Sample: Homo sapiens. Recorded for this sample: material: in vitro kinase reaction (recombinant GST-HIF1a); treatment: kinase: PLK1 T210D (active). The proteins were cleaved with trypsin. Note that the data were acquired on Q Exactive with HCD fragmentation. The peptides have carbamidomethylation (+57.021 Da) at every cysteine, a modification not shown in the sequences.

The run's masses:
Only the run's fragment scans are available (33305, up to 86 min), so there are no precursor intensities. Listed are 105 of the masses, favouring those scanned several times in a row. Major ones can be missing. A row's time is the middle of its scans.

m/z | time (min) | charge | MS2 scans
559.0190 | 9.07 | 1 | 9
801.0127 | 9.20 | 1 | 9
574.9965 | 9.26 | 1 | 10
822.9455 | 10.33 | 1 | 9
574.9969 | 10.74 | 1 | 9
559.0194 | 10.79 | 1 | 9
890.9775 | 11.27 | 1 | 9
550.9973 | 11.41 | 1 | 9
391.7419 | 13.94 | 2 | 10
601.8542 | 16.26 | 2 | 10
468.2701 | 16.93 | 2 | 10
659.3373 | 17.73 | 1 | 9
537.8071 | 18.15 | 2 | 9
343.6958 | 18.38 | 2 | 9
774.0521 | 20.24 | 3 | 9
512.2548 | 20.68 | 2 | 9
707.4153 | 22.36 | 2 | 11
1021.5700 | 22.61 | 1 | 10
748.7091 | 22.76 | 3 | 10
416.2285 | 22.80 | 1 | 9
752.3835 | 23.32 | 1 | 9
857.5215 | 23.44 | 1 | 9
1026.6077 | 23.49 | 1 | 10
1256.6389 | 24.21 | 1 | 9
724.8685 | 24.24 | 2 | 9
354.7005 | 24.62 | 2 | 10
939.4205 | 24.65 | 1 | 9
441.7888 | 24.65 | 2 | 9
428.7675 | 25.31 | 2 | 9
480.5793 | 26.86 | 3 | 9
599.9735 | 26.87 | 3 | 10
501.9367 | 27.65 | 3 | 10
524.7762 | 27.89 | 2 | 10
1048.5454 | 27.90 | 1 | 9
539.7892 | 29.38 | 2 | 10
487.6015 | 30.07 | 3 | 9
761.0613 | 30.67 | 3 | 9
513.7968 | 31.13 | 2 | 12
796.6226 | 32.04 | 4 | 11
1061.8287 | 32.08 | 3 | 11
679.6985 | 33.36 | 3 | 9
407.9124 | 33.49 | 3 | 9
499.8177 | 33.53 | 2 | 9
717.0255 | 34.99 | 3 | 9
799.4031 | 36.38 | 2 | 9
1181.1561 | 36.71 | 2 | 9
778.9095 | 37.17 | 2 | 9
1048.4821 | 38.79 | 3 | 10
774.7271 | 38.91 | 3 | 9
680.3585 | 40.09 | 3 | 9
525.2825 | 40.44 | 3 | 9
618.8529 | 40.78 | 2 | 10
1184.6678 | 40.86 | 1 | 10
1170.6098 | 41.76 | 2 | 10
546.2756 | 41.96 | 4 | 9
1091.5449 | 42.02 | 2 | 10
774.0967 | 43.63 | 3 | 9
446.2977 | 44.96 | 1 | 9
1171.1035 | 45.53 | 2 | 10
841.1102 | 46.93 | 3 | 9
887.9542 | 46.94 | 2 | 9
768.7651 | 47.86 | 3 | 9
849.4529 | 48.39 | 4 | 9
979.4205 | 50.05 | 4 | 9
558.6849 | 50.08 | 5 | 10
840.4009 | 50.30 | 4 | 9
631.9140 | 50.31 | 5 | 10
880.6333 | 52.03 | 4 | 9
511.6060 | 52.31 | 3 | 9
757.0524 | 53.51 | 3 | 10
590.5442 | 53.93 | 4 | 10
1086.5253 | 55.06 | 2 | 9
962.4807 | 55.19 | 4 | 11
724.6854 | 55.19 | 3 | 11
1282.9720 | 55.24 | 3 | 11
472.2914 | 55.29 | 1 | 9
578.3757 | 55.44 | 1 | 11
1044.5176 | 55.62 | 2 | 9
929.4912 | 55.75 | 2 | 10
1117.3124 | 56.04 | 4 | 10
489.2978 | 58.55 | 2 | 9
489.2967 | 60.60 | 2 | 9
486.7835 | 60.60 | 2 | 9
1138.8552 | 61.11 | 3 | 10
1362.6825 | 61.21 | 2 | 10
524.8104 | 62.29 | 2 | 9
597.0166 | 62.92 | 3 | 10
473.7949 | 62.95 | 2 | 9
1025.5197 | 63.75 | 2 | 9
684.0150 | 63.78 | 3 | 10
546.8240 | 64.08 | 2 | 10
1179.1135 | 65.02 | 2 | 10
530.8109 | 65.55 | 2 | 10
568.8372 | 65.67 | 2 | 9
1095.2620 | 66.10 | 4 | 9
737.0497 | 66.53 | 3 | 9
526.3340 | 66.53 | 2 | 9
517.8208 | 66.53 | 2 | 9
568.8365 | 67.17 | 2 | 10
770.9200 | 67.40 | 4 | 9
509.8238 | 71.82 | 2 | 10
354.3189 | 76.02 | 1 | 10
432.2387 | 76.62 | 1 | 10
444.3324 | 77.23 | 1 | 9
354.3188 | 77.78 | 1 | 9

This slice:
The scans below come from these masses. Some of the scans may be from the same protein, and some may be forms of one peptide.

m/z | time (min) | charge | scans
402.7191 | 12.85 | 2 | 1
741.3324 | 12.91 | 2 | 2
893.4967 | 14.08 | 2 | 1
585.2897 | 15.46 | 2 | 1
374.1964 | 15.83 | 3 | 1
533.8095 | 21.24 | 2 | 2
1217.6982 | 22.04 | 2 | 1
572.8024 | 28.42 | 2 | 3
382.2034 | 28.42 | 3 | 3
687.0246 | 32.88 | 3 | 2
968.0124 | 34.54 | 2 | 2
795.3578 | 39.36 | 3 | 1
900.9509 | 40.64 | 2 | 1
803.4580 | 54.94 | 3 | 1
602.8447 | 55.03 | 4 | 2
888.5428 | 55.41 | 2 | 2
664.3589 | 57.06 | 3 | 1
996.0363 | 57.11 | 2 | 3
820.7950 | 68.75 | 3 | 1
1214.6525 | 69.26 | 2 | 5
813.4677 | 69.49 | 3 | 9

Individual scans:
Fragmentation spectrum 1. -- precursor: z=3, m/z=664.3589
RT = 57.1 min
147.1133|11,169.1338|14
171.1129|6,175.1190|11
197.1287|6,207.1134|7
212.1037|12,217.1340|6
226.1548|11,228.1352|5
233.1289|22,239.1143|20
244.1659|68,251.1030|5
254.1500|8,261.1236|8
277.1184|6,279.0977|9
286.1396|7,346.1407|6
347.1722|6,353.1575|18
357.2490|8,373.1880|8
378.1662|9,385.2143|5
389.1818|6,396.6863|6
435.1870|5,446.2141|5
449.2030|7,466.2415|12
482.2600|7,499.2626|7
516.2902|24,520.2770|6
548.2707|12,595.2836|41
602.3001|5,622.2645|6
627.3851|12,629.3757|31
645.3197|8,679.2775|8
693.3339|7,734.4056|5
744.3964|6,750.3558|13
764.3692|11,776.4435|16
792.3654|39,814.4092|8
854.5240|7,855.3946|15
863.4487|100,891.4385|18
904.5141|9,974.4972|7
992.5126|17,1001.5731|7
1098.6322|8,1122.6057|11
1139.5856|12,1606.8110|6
What each peak is: nothing assigned
Proposed peptide: no peptide assigned

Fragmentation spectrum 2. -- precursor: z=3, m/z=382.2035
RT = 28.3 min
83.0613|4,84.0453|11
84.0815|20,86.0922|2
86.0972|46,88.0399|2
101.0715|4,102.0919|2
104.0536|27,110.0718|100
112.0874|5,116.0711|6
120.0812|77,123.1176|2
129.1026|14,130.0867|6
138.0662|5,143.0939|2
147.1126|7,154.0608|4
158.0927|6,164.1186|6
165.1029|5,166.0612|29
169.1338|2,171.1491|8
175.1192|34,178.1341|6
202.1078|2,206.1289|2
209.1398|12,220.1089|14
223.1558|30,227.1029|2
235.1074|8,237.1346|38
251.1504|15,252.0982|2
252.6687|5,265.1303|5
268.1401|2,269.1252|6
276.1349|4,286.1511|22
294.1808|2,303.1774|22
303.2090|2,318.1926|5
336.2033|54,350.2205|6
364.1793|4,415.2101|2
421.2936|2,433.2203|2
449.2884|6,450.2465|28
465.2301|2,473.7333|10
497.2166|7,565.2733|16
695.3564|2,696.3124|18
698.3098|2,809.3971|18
What each peak is:
- y1+, 175.1192
- y2+, 303.1774
- y3+, 450.2465
- y4+, 565.2733
- y5+, 696.3124
- y6+, 809.3971
- y7++, 473.7333
- b3+, 336.2033
- b4+, 449.2884
- b6+, 695.3564
- y1-NH3+, 158.0927
- y2-NH3+, 286.1511
- y3-NH3+, 433.2203
- b3-H2O+, 318.1926
- a2+, 171.1491
- a4+, 421.2936
- internal-VH-CO, 209.1398
- internal-HI-CO, 223.1558
- internal-VH, 237.1346
- internal-HI, 251.1504
- internal-FQ, 276.1349
- internal-VHI, 350.2205
- internal-HIMD, 497.2166
- immonium Q-NH3, 84.0453
- immonium L/I, 86.0972
- immonium D, 88.0399
- immonium Q, 101.0715
- immonium M, 104.0536
- immonium H, 110.0718
- immonium R-NH3, 112.0874
- immonium F, 120.0812
Proposed peptide: VVHIMDFQR
Assignment confidence: 99%

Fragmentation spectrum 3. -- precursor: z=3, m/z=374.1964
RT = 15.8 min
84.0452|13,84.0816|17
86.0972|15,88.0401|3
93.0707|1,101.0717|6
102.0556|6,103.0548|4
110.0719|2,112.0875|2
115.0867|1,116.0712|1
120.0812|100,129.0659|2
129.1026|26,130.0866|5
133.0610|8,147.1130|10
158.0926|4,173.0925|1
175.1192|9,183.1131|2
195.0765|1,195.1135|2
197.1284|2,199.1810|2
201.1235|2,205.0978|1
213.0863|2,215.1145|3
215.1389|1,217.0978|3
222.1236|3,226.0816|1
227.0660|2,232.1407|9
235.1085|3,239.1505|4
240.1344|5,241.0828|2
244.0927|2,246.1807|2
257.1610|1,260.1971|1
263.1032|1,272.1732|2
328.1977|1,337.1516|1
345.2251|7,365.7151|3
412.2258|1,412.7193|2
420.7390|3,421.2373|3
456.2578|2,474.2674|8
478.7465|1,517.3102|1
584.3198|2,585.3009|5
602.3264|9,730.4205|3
What each peak is:
- y1+, 175.1192
- y2+, 232.1407
- y3+, 345.2251
- y4+, 474.2674
- y5+, 602.3264
- y6+, 730.4205
- y6++, 365.7151
- b2+, 263.1032
- y1-NH3+, 158.0926
- y2-NH3+, 215.1145
- y3-NH3+, 328.1977
- y4-H2O+, 456.2578
- y5-H2O+, 584.3198
- y5-NH3+, 585.3009
- y7-H2O++, 420.7390
- y8-NH3++, 478.7465
- a2+, 235.1085
- internal-DQ, 244.0927
- internal-QK, 257.1610
- immonium E-H2O, 84.0452
- immonium K-NH3, 84.0816
- immonium L/I, 86.0972
- immonium D, 88.0401
- immonium Q, 101.0717
- immonium E, 102.0556
- immonium R-NH3, 112.0875
- immonium F, 120.0812
Proposed peptide: FDQKQELGR
Assignment confidence: 99%

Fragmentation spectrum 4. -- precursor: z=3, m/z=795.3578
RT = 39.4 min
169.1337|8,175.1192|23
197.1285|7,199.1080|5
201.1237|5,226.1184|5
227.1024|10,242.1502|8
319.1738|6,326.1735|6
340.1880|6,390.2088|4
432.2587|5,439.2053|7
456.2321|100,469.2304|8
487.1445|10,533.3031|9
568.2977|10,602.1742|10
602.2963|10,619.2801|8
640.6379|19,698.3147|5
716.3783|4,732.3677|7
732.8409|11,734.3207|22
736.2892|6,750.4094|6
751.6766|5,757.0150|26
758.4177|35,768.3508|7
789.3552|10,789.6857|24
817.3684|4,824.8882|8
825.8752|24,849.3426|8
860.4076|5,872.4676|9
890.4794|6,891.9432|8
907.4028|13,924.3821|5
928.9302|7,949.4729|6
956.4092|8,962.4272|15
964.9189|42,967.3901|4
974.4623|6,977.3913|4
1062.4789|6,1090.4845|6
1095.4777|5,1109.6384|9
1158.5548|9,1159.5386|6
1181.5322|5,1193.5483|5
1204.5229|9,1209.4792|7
What each peak is:
- y1+, 175.1192
- y3+, 319.1738
- y4+, 456.2321
- y6+, 734.3207
- y7+, 849.3426
- y8+, 962.4272
- y10+, 1158.5548
- y16++, 891.9432
- y17++, 949.4729
- y20+++, 757.0150
- b4+, 487.1445
- b5+, 602.1742
- b14++, 768.3508
- b15++, 825.8752
- b16++, 907.4028
- b17++, 964.9189
- y4-NH3+, 439.2053
- b11-NH3+, 1209.4792
- b15-NH3++, 817.3684
- b17-NH3++, 956.4092
- parent-H2O+++, 789.3552
- parent-NH3+++, 789.6857
- internal-PV-CO, 169.1337
- internal-PV, 197.1285
- internal-SL, 201.1237
Proposed peptide: DSFDDRGPSLNPVLDYDHGSR + a sodium ion in place of a proton (+21.982 Da) (site open)
Assignment confidence: 90%

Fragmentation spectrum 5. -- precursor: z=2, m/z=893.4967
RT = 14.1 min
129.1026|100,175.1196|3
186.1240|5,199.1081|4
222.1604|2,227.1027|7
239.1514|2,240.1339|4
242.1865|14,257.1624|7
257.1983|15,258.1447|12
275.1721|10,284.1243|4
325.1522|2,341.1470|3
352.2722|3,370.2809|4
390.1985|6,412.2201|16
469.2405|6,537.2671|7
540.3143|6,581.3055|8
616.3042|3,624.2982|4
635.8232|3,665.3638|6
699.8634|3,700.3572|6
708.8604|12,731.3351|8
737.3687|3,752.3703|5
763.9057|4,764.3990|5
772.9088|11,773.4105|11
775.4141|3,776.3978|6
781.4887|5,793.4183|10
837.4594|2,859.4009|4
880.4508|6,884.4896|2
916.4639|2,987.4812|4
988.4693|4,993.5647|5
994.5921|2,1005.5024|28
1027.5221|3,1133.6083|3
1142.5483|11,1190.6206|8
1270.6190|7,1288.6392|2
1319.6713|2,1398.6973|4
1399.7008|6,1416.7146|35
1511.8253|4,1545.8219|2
What each peak is:
- y2+, 275.1721
- y3+, 390.1985
- y4+, 537.2671
- y5+, 665.3638
- y6+, 793.4183
- y8+, 1005.5024
- y10+, 1190.6206
- y11+, 1319.6713
- y12+, 1416.7146
- y12++, 708.8604
- y13++, 772.9088
- b2+, 242.1865
- b3+, 370.2809
- b7+, 781.4887
- b13+, 1511.8253
- y1-H2O+, 129.1026
- y2-H2O+, 257.1624
- y2-NH3+, 258.1447
- y6-H2O+, 775.4141
- y6-NH3+, 776.3978
- y8-NH3+, 988.4693
- y12-H2O+, 1398.6973
- y13-H2O++, 763.9057
- y13-NH3++, 764.3990
- b3-H2O+, 352.2722
- parent-H2O++, 884.4896
- internal-GK, 186.1240
- internal-PE-CO, 199.1081
- internal-PE, 227.1027
- internal-KK, 257.1983
- internal-PEG, 284.1243
- internal-PDQ, 341.1470
- internal-KPEG, 412.2201
- internal-KPDQ, 469.2405
- internal-PEGKPD, 624.2982
- internal-PDQKFD, 731.3351
- y13++ isotope, 773.4105
- y12-H2O+ isotope, 1399.7008
Proposed peptide: IKKPEGKPDQKFDQK
Assignment confidence: 99%

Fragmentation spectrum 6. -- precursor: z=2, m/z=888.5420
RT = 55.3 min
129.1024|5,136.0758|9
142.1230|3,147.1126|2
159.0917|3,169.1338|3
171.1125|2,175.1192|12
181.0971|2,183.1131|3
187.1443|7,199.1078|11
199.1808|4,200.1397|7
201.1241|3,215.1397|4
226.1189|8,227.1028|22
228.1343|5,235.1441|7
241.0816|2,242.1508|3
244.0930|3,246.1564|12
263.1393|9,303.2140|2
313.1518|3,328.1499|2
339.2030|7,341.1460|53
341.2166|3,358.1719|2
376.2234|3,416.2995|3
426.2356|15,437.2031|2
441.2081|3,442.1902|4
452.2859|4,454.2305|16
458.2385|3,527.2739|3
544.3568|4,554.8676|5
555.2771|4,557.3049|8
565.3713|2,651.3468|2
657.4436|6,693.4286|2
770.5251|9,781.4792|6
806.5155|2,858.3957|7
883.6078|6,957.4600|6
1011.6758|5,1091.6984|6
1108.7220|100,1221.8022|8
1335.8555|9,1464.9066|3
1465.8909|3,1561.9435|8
What each peak is:
- y1+, 175.1192
- y2+, 303.2140
- y3+, 416.2995
- y4+, 544.3568
- y5+, 657.4436
- y6+, 770.5251
- y7+, 883.6078
- y8+, 1011.6758
- y9+, 1108.7220
- y9++, 554.8676
- y10+, 1221.8022
- y11+, 1335.8555
- y12+, 1464.9066
- y13+, 1561.9435
- y13++, 781.4792
- b2+, 215.1397
- b5+, 555.2771
- y9-NH3+, 1091.6984
- a2+, 187.1443
- internal-TP-CO, 171.1125
- internal-TP-H2O, 181.0971
- internal-TP, 199.1078
- internal-NL-CO, 200.1397
- internal-PQ, 226.1189
- internal-PE, 227.1028
- internal-NL, 228.1343
- internal-QI, 242.1508
- internal-EN, 244.0930
- internal-TPE, 328.1499
- internal-LPQ, 339.2030
- internal-PEN, 341.1460
- internal-LPQI, 452.2859
- internal-PENL, 454.2305
- internal-PQILL, 565.3713
- internal-PQILLQ, 693.4286
Proposed peptide: ITPENLPQILLQLKR
Assignment confidence: 99%

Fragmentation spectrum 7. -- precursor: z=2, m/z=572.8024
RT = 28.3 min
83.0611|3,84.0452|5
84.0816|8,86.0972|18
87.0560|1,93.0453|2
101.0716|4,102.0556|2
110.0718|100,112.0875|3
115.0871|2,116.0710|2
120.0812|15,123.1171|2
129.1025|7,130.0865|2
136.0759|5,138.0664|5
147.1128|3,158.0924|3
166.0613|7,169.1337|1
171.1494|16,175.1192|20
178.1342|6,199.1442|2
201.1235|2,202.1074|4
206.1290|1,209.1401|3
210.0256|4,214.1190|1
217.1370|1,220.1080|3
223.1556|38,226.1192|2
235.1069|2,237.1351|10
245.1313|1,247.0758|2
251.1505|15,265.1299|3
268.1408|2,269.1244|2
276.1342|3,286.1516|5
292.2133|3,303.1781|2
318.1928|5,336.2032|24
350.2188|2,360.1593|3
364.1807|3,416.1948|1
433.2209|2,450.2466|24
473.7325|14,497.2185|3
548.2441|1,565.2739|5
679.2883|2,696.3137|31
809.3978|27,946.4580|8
Same neutral mass as scan 2, in a different charge state and at about the same time. Recurring here: that scan's b3+, y1+, y2+, y3+, y4+, y5+, y6+ and y7++.
What each peak is:
- y1+, 175.1192
- y2+, 303.1781
- y3+, 450.2466
- y4+, 565.2739
- y5+, 696.3137
- y6+, 809.3978
- y7+, 946.4580
- y7++, 473.7325
- b2+, 199.1442
- b3+, 336.2032
- y1-NH3+, 158.0924
- y2-NH3+, 286.1516
- y3-NH3+, 433.2209
- y4-NH3+, 548.2441
- y5-NH3+, 679.2883
- b3-H2O+, 318.1928
- a2+, 171.1494
- internal-VH-CO, 209.1401
- internal-IM-CO, 217.1370
- internal-HI-CO, 223.1556
- internal-VH, 237.1351
- internal-IM, 245.1313
- internal-MD, 247.0758
- internal-HI, 251.1505
- internal-FQ, 276.1342
- internal-VHI, 350.2188
- internal-IMD, 360.1593
- internal-HIMD, 497.2185
- immonium Q-NH3, 84.0452
- immonium L/I, 86.0972
- immonium Q, 101.0716
- immonium H, 110.0718
- immonium R-NH3, 112.0875
- immonium F, 120.0812
Proposed peptide: VVHIMDFQR
Assignment confidence: 99%

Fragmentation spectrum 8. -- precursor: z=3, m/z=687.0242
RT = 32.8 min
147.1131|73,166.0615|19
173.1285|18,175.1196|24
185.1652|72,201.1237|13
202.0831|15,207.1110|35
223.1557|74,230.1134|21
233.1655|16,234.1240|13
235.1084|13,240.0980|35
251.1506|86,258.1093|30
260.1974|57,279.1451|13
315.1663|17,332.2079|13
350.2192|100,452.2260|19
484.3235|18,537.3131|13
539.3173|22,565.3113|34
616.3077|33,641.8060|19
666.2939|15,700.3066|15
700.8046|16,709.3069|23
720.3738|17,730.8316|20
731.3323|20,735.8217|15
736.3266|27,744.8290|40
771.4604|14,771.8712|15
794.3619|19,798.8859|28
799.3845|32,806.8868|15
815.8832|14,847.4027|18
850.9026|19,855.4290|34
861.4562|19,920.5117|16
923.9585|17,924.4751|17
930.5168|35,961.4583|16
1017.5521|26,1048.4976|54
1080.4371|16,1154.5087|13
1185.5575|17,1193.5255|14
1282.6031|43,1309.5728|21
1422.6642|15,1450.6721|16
What each peak is:
- y1+, 147.1131
- y2+, 260.1974
- y9+, 961.4583
- y10+, 1048.4976
- y11+, 1185.5575
- y12+, 1282.6031
- y12++, 641.8060
- y15++, 798.8859
- y16++, 855.4290
- y17++, 923.9585
- y17+++, 616.3077
- b3+, 350.2192
- b14++, 771.8712
- b16++, 850.9026
- b3-H2O+, 332.2079
- a2+, 185.1652
- internal-LSN, 315.1663
- internal-HLSN, 452.2260
- y15++ isotope, 799.3845
Proposed peptide: VIHLSNLPHSGYSDSAVLK plus a sodium ion in place of a proton (+21.982 Da), site not determined
Assignment confidence: 90%

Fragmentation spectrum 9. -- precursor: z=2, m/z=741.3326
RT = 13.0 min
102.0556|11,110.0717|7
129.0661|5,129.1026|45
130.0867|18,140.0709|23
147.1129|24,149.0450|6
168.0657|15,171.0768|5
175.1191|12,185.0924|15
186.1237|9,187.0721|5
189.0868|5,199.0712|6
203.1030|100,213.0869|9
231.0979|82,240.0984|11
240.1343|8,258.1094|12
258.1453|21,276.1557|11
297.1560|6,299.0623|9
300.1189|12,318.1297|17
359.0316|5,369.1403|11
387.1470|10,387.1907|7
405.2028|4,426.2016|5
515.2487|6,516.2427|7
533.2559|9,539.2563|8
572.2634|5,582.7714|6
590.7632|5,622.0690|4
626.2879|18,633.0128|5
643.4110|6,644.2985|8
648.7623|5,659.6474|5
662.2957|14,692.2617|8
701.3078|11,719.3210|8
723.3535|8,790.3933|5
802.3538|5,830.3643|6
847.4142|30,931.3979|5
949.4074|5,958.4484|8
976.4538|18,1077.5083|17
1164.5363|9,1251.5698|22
What each peak is:
- y1+, 147.1129
- y2+, 276.1557
- y3+, 405.2028
- y4+, 533.2559
- y5+, 662.2957
- y6+, 790.3933
- y7+, 847.4142
- y8+, 976.4538
- y9+, 1077.5083
- y9++, 539.2563
- y10+, 1164.5363
- y10++, 582.7714
- y11+, 1251.5698
- y11++, 626.2879
- b2+, 231.0979
- b3+, 318.1297
- b9+, 949.4074
- y1-H2O+, 129.1026
- y1-NH3+, 130.0867
- y2-H2O+, 258.1453
- y3-H2O+, 387.1907
- y4-H2O+, 515.2487
- y8-H2O+, 958.4484
- b2-H2O+, 213.0869
- b3-H2O+, 300.1189
- b4-H2O+, 387.1470
- b8-H2O+, 802.3538
- b9-H2O+, 931.3979
- a2+, 203.1030
- internal-ST-H2O, 171.0768
- internal-GK, 186.1237
- internal-EG, 187.0721
- internal-ST, 189.0868
- internal-EQ-H2O, 240.0984
- internal-EQ, 258.1094
- immonium E, 102.0556
Proposed peptide: TESSTEGKEQEEK
Assignment confidence: 99%

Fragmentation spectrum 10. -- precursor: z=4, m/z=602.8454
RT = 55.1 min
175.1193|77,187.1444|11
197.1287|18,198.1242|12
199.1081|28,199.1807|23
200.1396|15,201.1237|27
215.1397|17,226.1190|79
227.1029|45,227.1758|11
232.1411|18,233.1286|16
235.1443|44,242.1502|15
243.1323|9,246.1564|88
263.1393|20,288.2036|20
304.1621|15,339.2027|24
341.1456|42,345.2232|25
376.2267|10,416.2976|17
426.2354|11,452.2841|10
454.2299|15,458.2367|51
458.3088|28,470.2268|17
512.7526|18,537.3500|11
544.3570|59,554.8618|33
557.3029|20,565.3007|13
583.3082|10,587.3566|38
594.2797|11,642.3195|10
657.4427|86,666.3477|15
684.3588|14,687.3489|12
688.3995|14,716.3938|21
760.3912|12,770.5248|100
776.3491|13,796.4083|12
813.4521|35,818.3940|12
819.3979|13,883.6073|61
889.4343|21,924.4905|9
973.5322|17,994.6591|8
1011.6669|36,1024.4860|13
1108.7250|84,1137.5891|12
Relative to scan 6, this peptide measures about 632.28 Da heavier. Recurring here: that scan's y3+, y4+, y5+, y6+, y7+, y8+, y9+ and y9++.
What each peak is:
- y1+, 175.1193
- y3+, 416.2976
- y4+, 544.3570
- y5+, 657.4427
- y6+, 770.5248
- y7+, 883.6073
- y8+, 1011.6669
- y9+, 1108.7250
- y9++, 554.8618
- b10++, 594.2797
- y3-NH3++, 200.1396
- b16-NH3++, 924.4905
- a2+, 233.1286
- internal-LPQ, 339.2027
- internal-PEN, 341.1456
- internal-LPQI, 452.2841
- internal-PENL, 454.2299
- internal-PEDK, 470.2268
- internal-PEDKI, 583.3082
- internal-PEDKIT, 684.3588
Proposed peptide: YPEDKITPENLPQILLQLKR
Assignment confidence: 90%

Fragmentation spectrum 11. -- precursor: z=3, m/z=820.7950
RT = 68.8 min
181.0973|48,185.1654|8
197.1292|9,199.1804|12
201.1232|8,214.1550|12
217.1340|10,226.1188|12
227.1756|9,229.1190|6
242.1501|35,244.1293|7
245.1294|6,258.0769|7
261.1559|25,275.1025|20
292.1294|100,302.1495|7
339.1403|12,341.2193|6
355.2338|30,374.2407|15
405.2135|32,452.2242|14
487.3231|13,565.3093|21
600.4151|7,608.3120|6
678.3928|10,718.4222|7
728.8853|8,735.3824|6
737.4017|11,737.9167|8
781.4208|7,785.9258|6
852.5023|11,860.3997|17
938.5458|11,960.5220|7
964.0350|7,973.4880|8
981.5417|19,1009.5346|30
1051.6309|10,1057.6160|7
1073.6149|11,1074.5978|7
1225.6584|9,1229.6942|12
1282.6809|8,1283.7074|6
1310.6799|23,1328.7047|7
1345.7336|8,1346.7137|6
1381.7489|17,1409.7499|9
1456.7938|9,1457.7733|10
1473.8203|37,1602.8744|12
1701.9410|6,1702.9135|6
What each peak is: nothing assigned
Proposed peptide: no peptide assigned

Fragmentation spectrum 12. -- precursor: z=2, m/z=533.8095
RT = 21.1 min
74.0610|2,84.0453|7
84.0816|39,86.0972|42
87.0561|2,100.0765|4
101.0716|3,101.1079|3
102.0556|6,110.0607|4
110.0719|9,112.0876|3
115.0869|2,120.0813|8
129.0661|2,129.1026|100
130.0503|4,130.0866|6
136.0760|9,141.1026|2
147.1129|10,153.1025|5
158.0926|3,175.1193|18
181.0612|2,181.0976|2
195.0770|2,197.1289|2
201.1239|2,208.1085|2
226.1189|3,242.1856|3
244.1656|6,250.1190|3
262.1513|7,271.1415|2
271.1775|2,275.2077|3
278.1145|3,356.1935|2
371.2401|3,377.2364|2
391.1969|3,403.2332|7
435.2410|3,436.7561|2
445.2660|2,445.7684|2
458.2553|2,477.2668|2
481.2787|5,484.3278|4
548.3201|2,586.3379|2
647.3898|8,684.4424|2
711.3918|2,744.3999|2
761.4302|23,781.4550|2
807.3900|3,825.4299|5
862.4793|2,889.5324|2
What each peak is:
- y1+, 175.1193
- y3+, 435.2410
- y4+, 548.3201
- y5+, 711.3918
- y5++, 356.1935
- y6+, 825.4299
- y7++, 477.2668
- b2+, 242.1856
- y1-NH3+, 158.0926
- y3-CH4SO+, 371.2401
- y4-CH4SO+, 484.3278
- y5-CH4SO+, 647.3898
- y6-CH4SO+, 761.4302
- y7-CH4SO+, 889.5324
- y7-CH4SO++, 445.2660
- internal-NYI, 391.1969
- immonium K-NH3, 84.0816
- immonium L/I, 86.0972
- immonium N, 87.0561
- immonium K, 101.1079
- immonium R-NH3, 112.0876
- immonium Y, 136.0760
- y7-CH4SO++ isotope, 445.7684
Proposed peptide: IKNYILM[+15.9949]R
Assignment confidence: 99%

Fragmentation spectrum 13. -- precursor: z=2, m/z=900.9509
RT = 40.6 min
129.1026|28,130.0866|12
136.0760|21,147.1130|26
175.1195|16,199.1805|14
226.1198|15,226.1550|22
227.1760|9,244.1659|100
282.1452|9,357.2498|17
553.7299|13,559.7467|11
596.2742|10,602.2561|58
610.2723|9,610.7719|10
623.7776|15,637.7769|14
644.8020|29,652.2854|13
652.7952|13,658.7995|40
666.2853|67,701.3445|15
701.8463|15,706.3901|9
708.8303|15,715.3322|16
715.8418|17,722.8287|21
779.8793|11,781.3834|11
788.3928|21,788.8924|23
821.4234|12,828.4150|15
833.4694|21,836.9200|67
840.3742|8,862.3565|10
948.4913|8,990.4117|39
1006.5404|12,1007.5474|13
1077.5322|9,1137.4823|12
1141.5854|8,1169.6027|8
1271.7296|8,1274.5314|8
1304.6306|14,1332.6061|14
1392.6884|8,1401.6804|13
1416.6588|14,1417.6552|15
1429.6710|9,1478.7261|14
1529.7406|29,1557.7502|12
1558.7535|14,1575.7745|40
What each peak is:
- y1+, 147.1130
- y2+, 244.1659
- y3+, 357.2498
- y9+, 1077.5322
- y13+, 1478.7261
- y14+, 1575.7745
- y14++, 788.3928
- y15++, 836.9200
- b3+, 226.1198
- b10+, 990.4117
- b11+, 1137.4823
- b12+, 1274.5314
- b12++, 637.7769
- b13++, 666.2853
- b14++, 722.8287
- y1-H2O+, 129.1026
- y1-NH3+, 130.0866
- y2-H2O+, 226.1550
- y14-NH3+, 1558.7535
- y14-NH3++, 779.8793
- internal-LL-CO, 199.1805
- internal-LL, 227.1760
- internal-PPS, 282.1452
- y14++ isotope, 788.8924
Proposed peptide: GAPPSSNIEDFHGLLPK and a sodium ion in place of a proton (+21.982 Da), position not fixed by the fragments
Assignment confidence: 90%

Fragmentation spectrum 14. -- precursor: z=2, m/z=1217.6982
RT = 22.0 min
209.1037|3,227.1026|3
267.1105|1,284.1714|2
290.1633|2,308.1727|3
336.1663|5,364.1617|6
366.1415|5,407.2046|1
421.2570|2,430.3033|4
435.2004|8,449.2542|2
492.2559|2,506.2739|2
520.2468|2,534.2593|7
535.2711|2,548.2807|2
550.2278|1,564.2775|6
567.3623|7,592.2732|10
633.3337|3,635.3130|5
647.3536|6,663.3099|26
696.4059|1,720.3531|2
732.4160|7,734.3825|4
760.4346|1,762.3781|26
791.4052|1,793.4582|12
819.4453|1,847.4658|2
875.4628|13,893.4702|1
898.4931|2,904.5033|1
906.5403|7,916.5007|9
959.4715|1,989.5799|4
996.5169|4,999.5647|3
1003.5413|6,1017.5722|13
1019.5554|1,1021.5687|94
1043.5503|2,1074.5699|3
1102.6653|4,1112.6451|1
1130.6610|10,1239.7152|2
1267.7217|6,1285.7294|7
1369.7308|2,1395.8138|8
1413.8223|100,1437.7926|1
What each peak is: nothing assigned
Proposed peptide: not identified

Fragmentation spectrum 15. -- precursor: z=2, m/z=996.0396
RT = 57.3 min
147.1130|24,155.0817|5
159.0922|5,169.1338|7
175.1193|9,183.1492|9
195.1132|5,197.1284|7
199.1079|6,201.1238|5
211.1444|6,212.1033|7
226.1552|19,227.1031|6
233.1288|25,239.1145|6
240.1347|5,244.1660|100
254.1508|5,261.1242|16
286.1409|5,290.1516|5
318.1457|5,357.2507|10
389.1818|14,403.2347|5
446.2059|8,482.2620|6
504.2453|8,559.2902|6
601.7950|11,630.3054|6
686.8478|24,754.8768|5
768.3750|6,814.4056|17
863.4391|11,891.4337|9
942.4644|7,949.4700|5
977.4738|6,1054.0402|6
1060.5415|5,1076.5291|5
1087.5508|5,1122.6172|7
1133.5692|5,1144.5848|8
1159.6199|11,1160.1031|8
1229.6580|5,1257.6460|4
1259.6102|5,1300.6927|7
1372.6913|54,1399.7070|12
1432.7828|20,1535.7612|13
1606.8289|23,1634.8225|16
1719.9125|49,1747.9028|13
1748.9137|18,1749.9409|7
What each peak is: nothing assigned
Proposed peptide: no reliable match

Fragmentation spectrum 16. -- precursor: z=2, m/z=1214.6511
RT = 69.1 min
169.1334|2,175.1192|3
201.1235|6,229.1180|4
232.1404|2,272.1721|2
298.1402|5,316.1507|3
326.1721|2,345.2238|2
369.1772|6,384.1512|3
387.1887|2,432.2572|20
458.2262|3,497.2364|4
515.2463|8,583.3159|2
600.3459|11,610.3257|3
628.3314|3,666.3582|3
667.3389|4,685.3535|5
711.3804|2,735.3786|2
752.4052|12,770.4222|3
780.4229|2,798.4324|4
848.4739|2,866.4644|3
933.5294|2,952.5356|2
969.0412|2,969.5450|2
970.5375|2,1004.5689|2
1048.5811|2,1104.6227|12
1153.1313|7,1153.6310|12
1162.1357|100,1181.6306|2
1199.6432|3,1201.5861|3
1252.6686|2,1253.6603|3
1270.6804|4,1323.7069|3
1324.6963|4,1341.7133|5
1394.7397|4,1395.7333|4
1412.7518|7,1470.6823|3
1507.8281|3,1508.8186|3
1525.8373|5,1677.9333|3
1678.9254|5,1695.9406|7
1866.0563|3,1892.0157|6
What each peak is: nothing assigned
Proposed peptide: unidentified

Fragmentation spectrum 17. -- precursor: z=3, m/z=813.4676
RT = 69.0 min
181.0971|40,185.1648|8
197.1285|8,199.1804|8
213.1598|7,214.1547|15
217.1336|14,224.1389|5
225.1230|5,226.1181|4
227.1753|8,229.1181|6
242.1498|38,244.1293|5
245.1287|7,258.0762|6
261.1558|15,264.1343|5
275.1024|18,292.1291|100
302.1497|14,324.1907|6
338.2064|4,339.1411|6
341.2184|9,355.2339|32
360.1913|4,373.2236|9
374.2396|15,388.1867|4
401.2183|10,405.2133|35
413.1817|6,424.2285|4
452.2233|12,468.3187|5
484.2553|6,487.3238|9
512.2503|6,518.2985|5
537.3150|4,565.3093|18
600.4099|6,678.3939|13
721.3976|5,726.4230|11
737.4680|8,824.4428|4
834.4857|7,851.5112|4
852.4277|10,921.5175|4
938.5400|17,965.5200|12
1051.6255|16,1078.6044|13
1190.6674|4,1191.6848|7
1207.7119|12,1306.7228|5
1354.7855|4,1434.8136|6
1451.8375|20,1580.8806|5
What each peak is:
- y2+, 261.1558
- y3+, 374.2396
- y4+, 487.3238
- y5+, 600.4099
- y6+, 737.4680
- y7+, 851.5112
- y8+, 938.5400
- y9+, 1051.6255
- y11+, 1207.7119
- y12+, 1354.7855
- y13+, 1451.8375
- y13++, 726.4230
- y14+, 1580.8806
- b2+, 292.1291
- b3+, 405.2133
- b4+, 518.2985
- y2-NH3+, 244.1293
- y7-NH3+, 834.4857
- y8-NH3+, 921.5175
- y13-NH3+, 1434.8136
- b2-NH3+, 275.1024
- b3-NH3+, 388.1867
- a2+, 264.1343
- internal-LV-CO, 185.1648
- internal-LL-CO, 199.1804
- internal-LV, 213.1598
- internal-QL-CO, 214.1547
- internal-PF-CO, 217.1336
- internal-LL, 227.1753
- internal-VE, 229.1181
- internal-QL, 242.1498
- internal-PF, 245.1287
- internal-PFG, 302.1497
- internal-SNH, 339.1411
- internal-QLV, 341.2184
- internal-QLL, 355.2339
- internal-PFGV, 401.2183
- internal-ISNH, 452.2233
- internal-LLQL, 468.3187
Proposed peptide: YQLLQLVEPFGVISNHLILNK
Assignment confidence: 99%

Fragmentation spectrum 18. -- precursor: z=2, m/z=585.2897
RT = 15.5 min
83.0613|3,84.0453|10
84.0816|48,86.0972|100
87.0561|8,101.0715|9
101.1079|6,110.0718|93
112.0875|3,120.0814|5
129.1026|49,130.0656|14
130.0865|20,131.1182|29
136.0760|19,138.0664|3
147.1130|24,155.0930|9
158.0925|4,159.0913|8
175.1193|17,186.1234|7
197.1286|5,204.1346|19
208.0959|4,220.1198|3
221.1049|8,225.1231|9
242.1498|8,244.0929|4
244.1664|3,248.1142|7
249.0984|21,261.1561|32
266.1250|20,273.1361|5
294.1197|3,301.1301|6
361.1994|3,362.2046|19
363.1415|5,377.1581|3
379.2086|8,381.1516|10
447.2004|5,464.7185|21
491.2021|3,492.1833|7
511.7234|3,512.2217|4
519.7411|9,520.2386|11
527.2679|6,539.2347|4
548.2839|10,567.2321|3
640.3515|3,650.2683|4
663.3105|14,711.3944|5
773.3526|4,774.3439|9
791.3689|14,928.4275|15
What each peak is:
- y1+, 175.1193
- y8+, 791.3689
- y9+, 928.4275
- y9++, 464.7185
- b2+, 242.1498
- b3+, 379.2086
- y1-NH3+, 158.0925
- y8-H2O+, 773.3526
- y8-NH3+, 774.3439
- b2-NH3+, 225.1231
- b3-H2O+, 361.1994
- a1+, 101.0715
- immonium Q-NH3, 84.0453
- immonium L/I, 86.0972
- immonium N, 87.0561
- immonium H, 110.0718
- immonium R-NH3, 112.0875
Proposed peptide: QLHSSPGNSSR
Assignment confidence: 90%

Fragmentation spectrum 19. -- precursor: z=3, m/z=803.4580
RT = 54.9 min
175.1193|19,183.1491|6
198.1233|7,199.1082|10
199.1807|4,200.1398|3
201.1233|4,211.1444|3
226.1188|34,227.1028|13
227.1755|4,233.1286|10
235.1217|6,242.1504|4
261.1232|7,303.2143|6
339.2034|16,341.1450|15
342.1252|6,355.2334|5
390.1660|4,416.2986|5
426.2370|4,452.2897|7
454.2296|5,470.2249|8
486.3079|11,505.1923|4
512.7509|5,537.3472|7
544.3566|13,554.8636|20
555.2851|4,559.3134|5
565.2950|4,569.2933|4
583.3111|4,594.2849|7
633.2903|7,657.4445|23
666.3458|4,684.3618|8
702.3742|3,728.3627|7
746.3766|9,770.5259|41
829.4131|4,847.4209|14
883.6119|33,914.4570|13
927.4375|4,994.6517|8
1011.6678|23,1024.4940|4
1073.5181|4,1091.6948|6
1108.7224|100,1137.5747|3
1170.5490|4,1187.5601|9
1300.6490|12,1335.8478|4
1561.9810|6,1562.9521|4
The same neutral mass as scan 10, in a different charge state and at about the same time. Shared peaks include that scan's y3+, y4+, y5+, y6+, y7+, y8+, y9+ and y9++.
What each peak is:
- y1+, 175.1193
- y2+, 303.2143
- y3+, 416.2986
- y4+, 544.3566
- y5+, 657.4445
- y6+, 770.5259
- y7+, 883.6119
- y8+, 1011.6678
- y9+, 1108.7224
- y9++, 554.8636
- y11+, 1335.8478
- b2+, 261.1232
- b3+, 390.1660
- b4+, 505.1923
- b5+, 633.2903
- b6+, 746.3766
- b7+, 847.4209
- b9+, 1073.5181
- b10+, 1187.5601
- b10++, 594.2849
- b11+, 1300.6490
- y3-NH3++, 200.1398
- y8-NH3+, 994.6517
- y9-NH3+, 1091.6948
- b6-H2O+, 728.3627
- b7-H2O+, 829.4131
- a2+, 233.1286
- internal-LP-CO, 183.1491
- internal-PQ-CO, 198.1233
- internal-TP, 199.1082
- internal-IL-CO, 199.1807
- internal-LP, 211.1444
- internal-PQ, 226.1188
- internal-PE, 227.1028
- internal-IL, 227.1755
- internal-QI, 242.1504
- internal-LPQ, 339.2034
- internal-PEN, 341.1450
- internal-QIL, 355.2334
- internal-LPQI, 452.2897
- internal-PENL, 454.2296
- internal-PEDK, 470.2249
- internal-PEDKI, 583.3111
- internal-PEDKIT, 684.3618
Proposed peptide: YPEDKITPENLPQILLQLKR
Assignment confidence: 99%

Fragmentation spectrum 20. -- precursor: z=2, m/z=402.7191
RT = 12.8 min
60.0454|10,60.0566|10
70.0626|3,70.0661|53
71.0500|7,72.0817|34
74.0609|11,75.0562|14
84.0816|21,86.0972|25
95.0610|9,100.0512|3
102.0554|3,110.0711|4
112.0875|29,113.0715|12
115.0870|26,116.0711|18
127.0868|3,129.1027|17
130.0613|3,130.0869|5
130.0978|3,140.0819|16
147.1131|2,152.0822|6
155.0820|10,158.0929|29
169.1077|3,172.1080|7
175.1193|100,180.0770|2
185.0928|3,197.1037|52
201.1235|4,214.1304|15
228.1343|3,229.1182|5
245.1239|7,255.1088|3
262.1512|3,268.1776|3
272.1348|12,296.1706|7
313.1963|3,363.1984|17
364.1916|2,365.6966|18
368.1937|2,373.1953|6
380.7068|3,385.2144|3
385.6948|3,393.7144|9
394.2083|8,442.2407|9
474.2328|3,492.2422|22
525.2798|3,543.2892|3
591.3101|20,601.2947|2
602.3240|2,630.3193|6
What each peak is:
- y1+, 175.1193
- y2+, 262.1512
- y3+, 363.1984
- y4+, 492.2422
- y5+, 591.3101
- b2+, 214.1304
- b3+, 313.1963
- b4+, 442.2407
- b5+, 543.2892
- b6+, 630.3193
- y1-NH3+, 158.0929
- y2-NH3+, 245.1239
- y4-H2O+, 474.2328
- y6-NH3++, 365.6966
- b2-NH3+, 197.1037
- b3-NH3+, 296.1706
- b5-H2O+, 525.2798
- a6+, 602.3240
- parent-H2O++, 393.7144
- parent-NH3++, 394.2083
- internal-VE-CO, 201.1235
- internal-VE, 229.1182
- immonium S, 60.0454
- immonium V, 72.0817
- immonium T, 74.0609
- immonium E, 102.0554
- immonium R-NH3, 112.0875
Proposed peptide: GRVETSR
Assignment confidence: 99%

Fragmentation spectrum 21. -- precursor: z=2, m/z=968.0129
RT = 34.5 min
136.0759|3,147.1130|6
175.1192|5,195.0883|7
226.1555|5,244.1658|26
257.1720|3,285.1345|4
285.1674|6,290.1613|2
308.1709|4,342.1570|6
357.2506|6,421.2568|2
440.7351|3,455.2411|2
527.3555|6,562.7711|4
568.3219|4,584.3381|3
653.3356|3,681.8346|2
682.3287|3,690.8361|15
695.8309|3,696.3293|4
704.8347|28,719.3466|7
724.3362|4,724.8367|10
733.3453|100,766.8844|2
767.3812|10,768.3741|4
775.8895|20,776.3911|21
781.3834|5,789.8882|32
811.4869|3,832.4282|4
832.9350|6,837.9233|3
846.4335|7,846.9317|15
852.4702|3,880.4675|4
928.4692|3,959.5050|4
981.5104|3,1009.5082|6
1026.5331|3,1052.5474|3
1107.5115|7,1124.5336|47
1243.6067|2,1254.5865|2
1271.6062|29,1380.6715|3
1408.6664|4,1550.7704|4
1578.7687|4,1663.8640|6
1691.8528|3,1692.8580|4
Compared with scan 13, the neutral mass is about 134.12 Da heavier. Recurring here: that scan's y1+, y2+ and y3+. Moved by the same mass, divided by the ion's charge: that scan's b10+ to 1124.5336 (b11+ here), b11+ to 1271.6062 (b12+ here), b12+ to 1408.6664 (b13+ here), b12++ to 704.8347 (b13++ here), b13++ to 733.3453 (b14++ here).
What each peak is:
- y1+, 147.1130
- y2+, 244.1658
- y3+, 357.2506
- y5+, 527.3555
- y7+, 811.4869
- b3+, 285.1674
- b7+, 653.3356
- b8+, 767.3812
- b9+, 880.4675
- b9++, 440.7351
- b10+, 1009.5082
- b11+, 1124.5336
- b11++, 562.7711
- b12+, 1271.6062
- b13+, 1408.6664
- b13++, 704.8347
- b14++, 733.3453
- b15+, 1578.7687
- b15++, 789.8882
- b16+, 1691.8528
- b16++, 846.4335
- y2-H2O+, 226.1555
- b11-NH3+, 1107.5115
- b12-NH3+, 1254.5865
- b13-H2O++, 695.8309
- b14-H2O++, 724.3362
- b14-NH3++, 724.8367
- b16-NH3++, 837.9233
- a3+, 257.1720
- a9+, 852.4702
- a10+, 981.5104
- a12+, 1243.6067
- a13+, 1380.6715
- a15+, 1550.7704
- a16+, 1663.8640
- parent-NH3++, 959.5050
- internal-HG, 195.0883
- internal-FH, 285.1345
- internal-HGL, 308.1709
- internal-FHG, 342.1570
- internal-HGLL, 421.2568
- internal-FHGL, 455.2411
- b13-H2O++ isotope, 696.3293
- b16+ isotope, 1692.8580
Proposed peptide: RGAPPSSNIEDFHGLLPK
Assignment confidence: 99%

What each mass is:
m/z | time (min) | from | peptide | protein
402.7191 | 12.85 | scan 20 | GRVETSR | MATR3
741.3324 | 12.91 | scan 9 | TESSTEGKEQEEK | MATR3
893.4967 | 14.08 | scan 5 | IKKPEGKPDQKFDQK | MATR3
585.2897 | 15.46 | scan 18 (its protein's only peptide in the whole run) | QLHSSPGNSSR | CRYBG1 (rests on one peptide)
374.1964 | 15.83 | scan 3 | FDQKQELGR | MATR3
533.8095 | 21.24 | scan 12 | IKNYILM[+15.9949]R | MATR3
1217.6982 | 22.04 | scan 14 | unknown | -
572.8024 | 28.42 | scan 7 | VVHIMDFQR | MATR3
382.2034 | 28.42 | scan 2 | VVHIMDFQR | MATR3
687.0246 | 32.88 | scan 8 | VIHLSNLPHSGYSDSAVLK, carrying a sodium ion in place of a proton (+21.982 Da) at an undetermined site | MATR3
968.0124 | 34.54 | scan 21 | RGAPPSSNIEDFHGLLPK | MATR3
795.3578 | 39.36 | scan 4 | DSFDDRGPSLNPVLDYDHGSR with a sodium ion in place of a proton (+21.982 Da) (unlocalised) | MATR3
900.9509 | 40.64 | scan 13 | GAPPSSNIEDFHGLLPK with a sodium ion in place of a proton (+21.982 Da) (unlocalised) | MATR3
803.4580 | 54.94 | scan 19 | YPEDKITPENLPQILLQLKR | MATR3
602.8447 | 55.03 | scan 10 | YPEDKITPENLPQILLQLKR | MATR3
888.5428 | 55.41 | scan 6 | ITPENLPQILLQLKR | MATR3
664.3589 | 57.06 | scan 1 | unknown | -
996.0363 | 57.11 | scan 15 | unknown | -
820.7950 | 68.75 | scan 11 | unknown | -
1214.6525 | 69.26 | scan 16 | unknown | -
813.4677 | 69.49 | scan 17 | YQLLQLVEPFGVISNHLILNK | MATR3

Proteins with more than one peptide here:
- Scans 2, 3, 4, 5, 6, 7, 8, 9, 10, 12, 13, 17, 19, 20 and 21: 13 peptides of Matrin-3 (MATR3, P43243). These scans cover residues 128-147, 187-207, 270-287, 392-407, 413-433, 477-515, 523-530 and 618-630 of its 847 residues.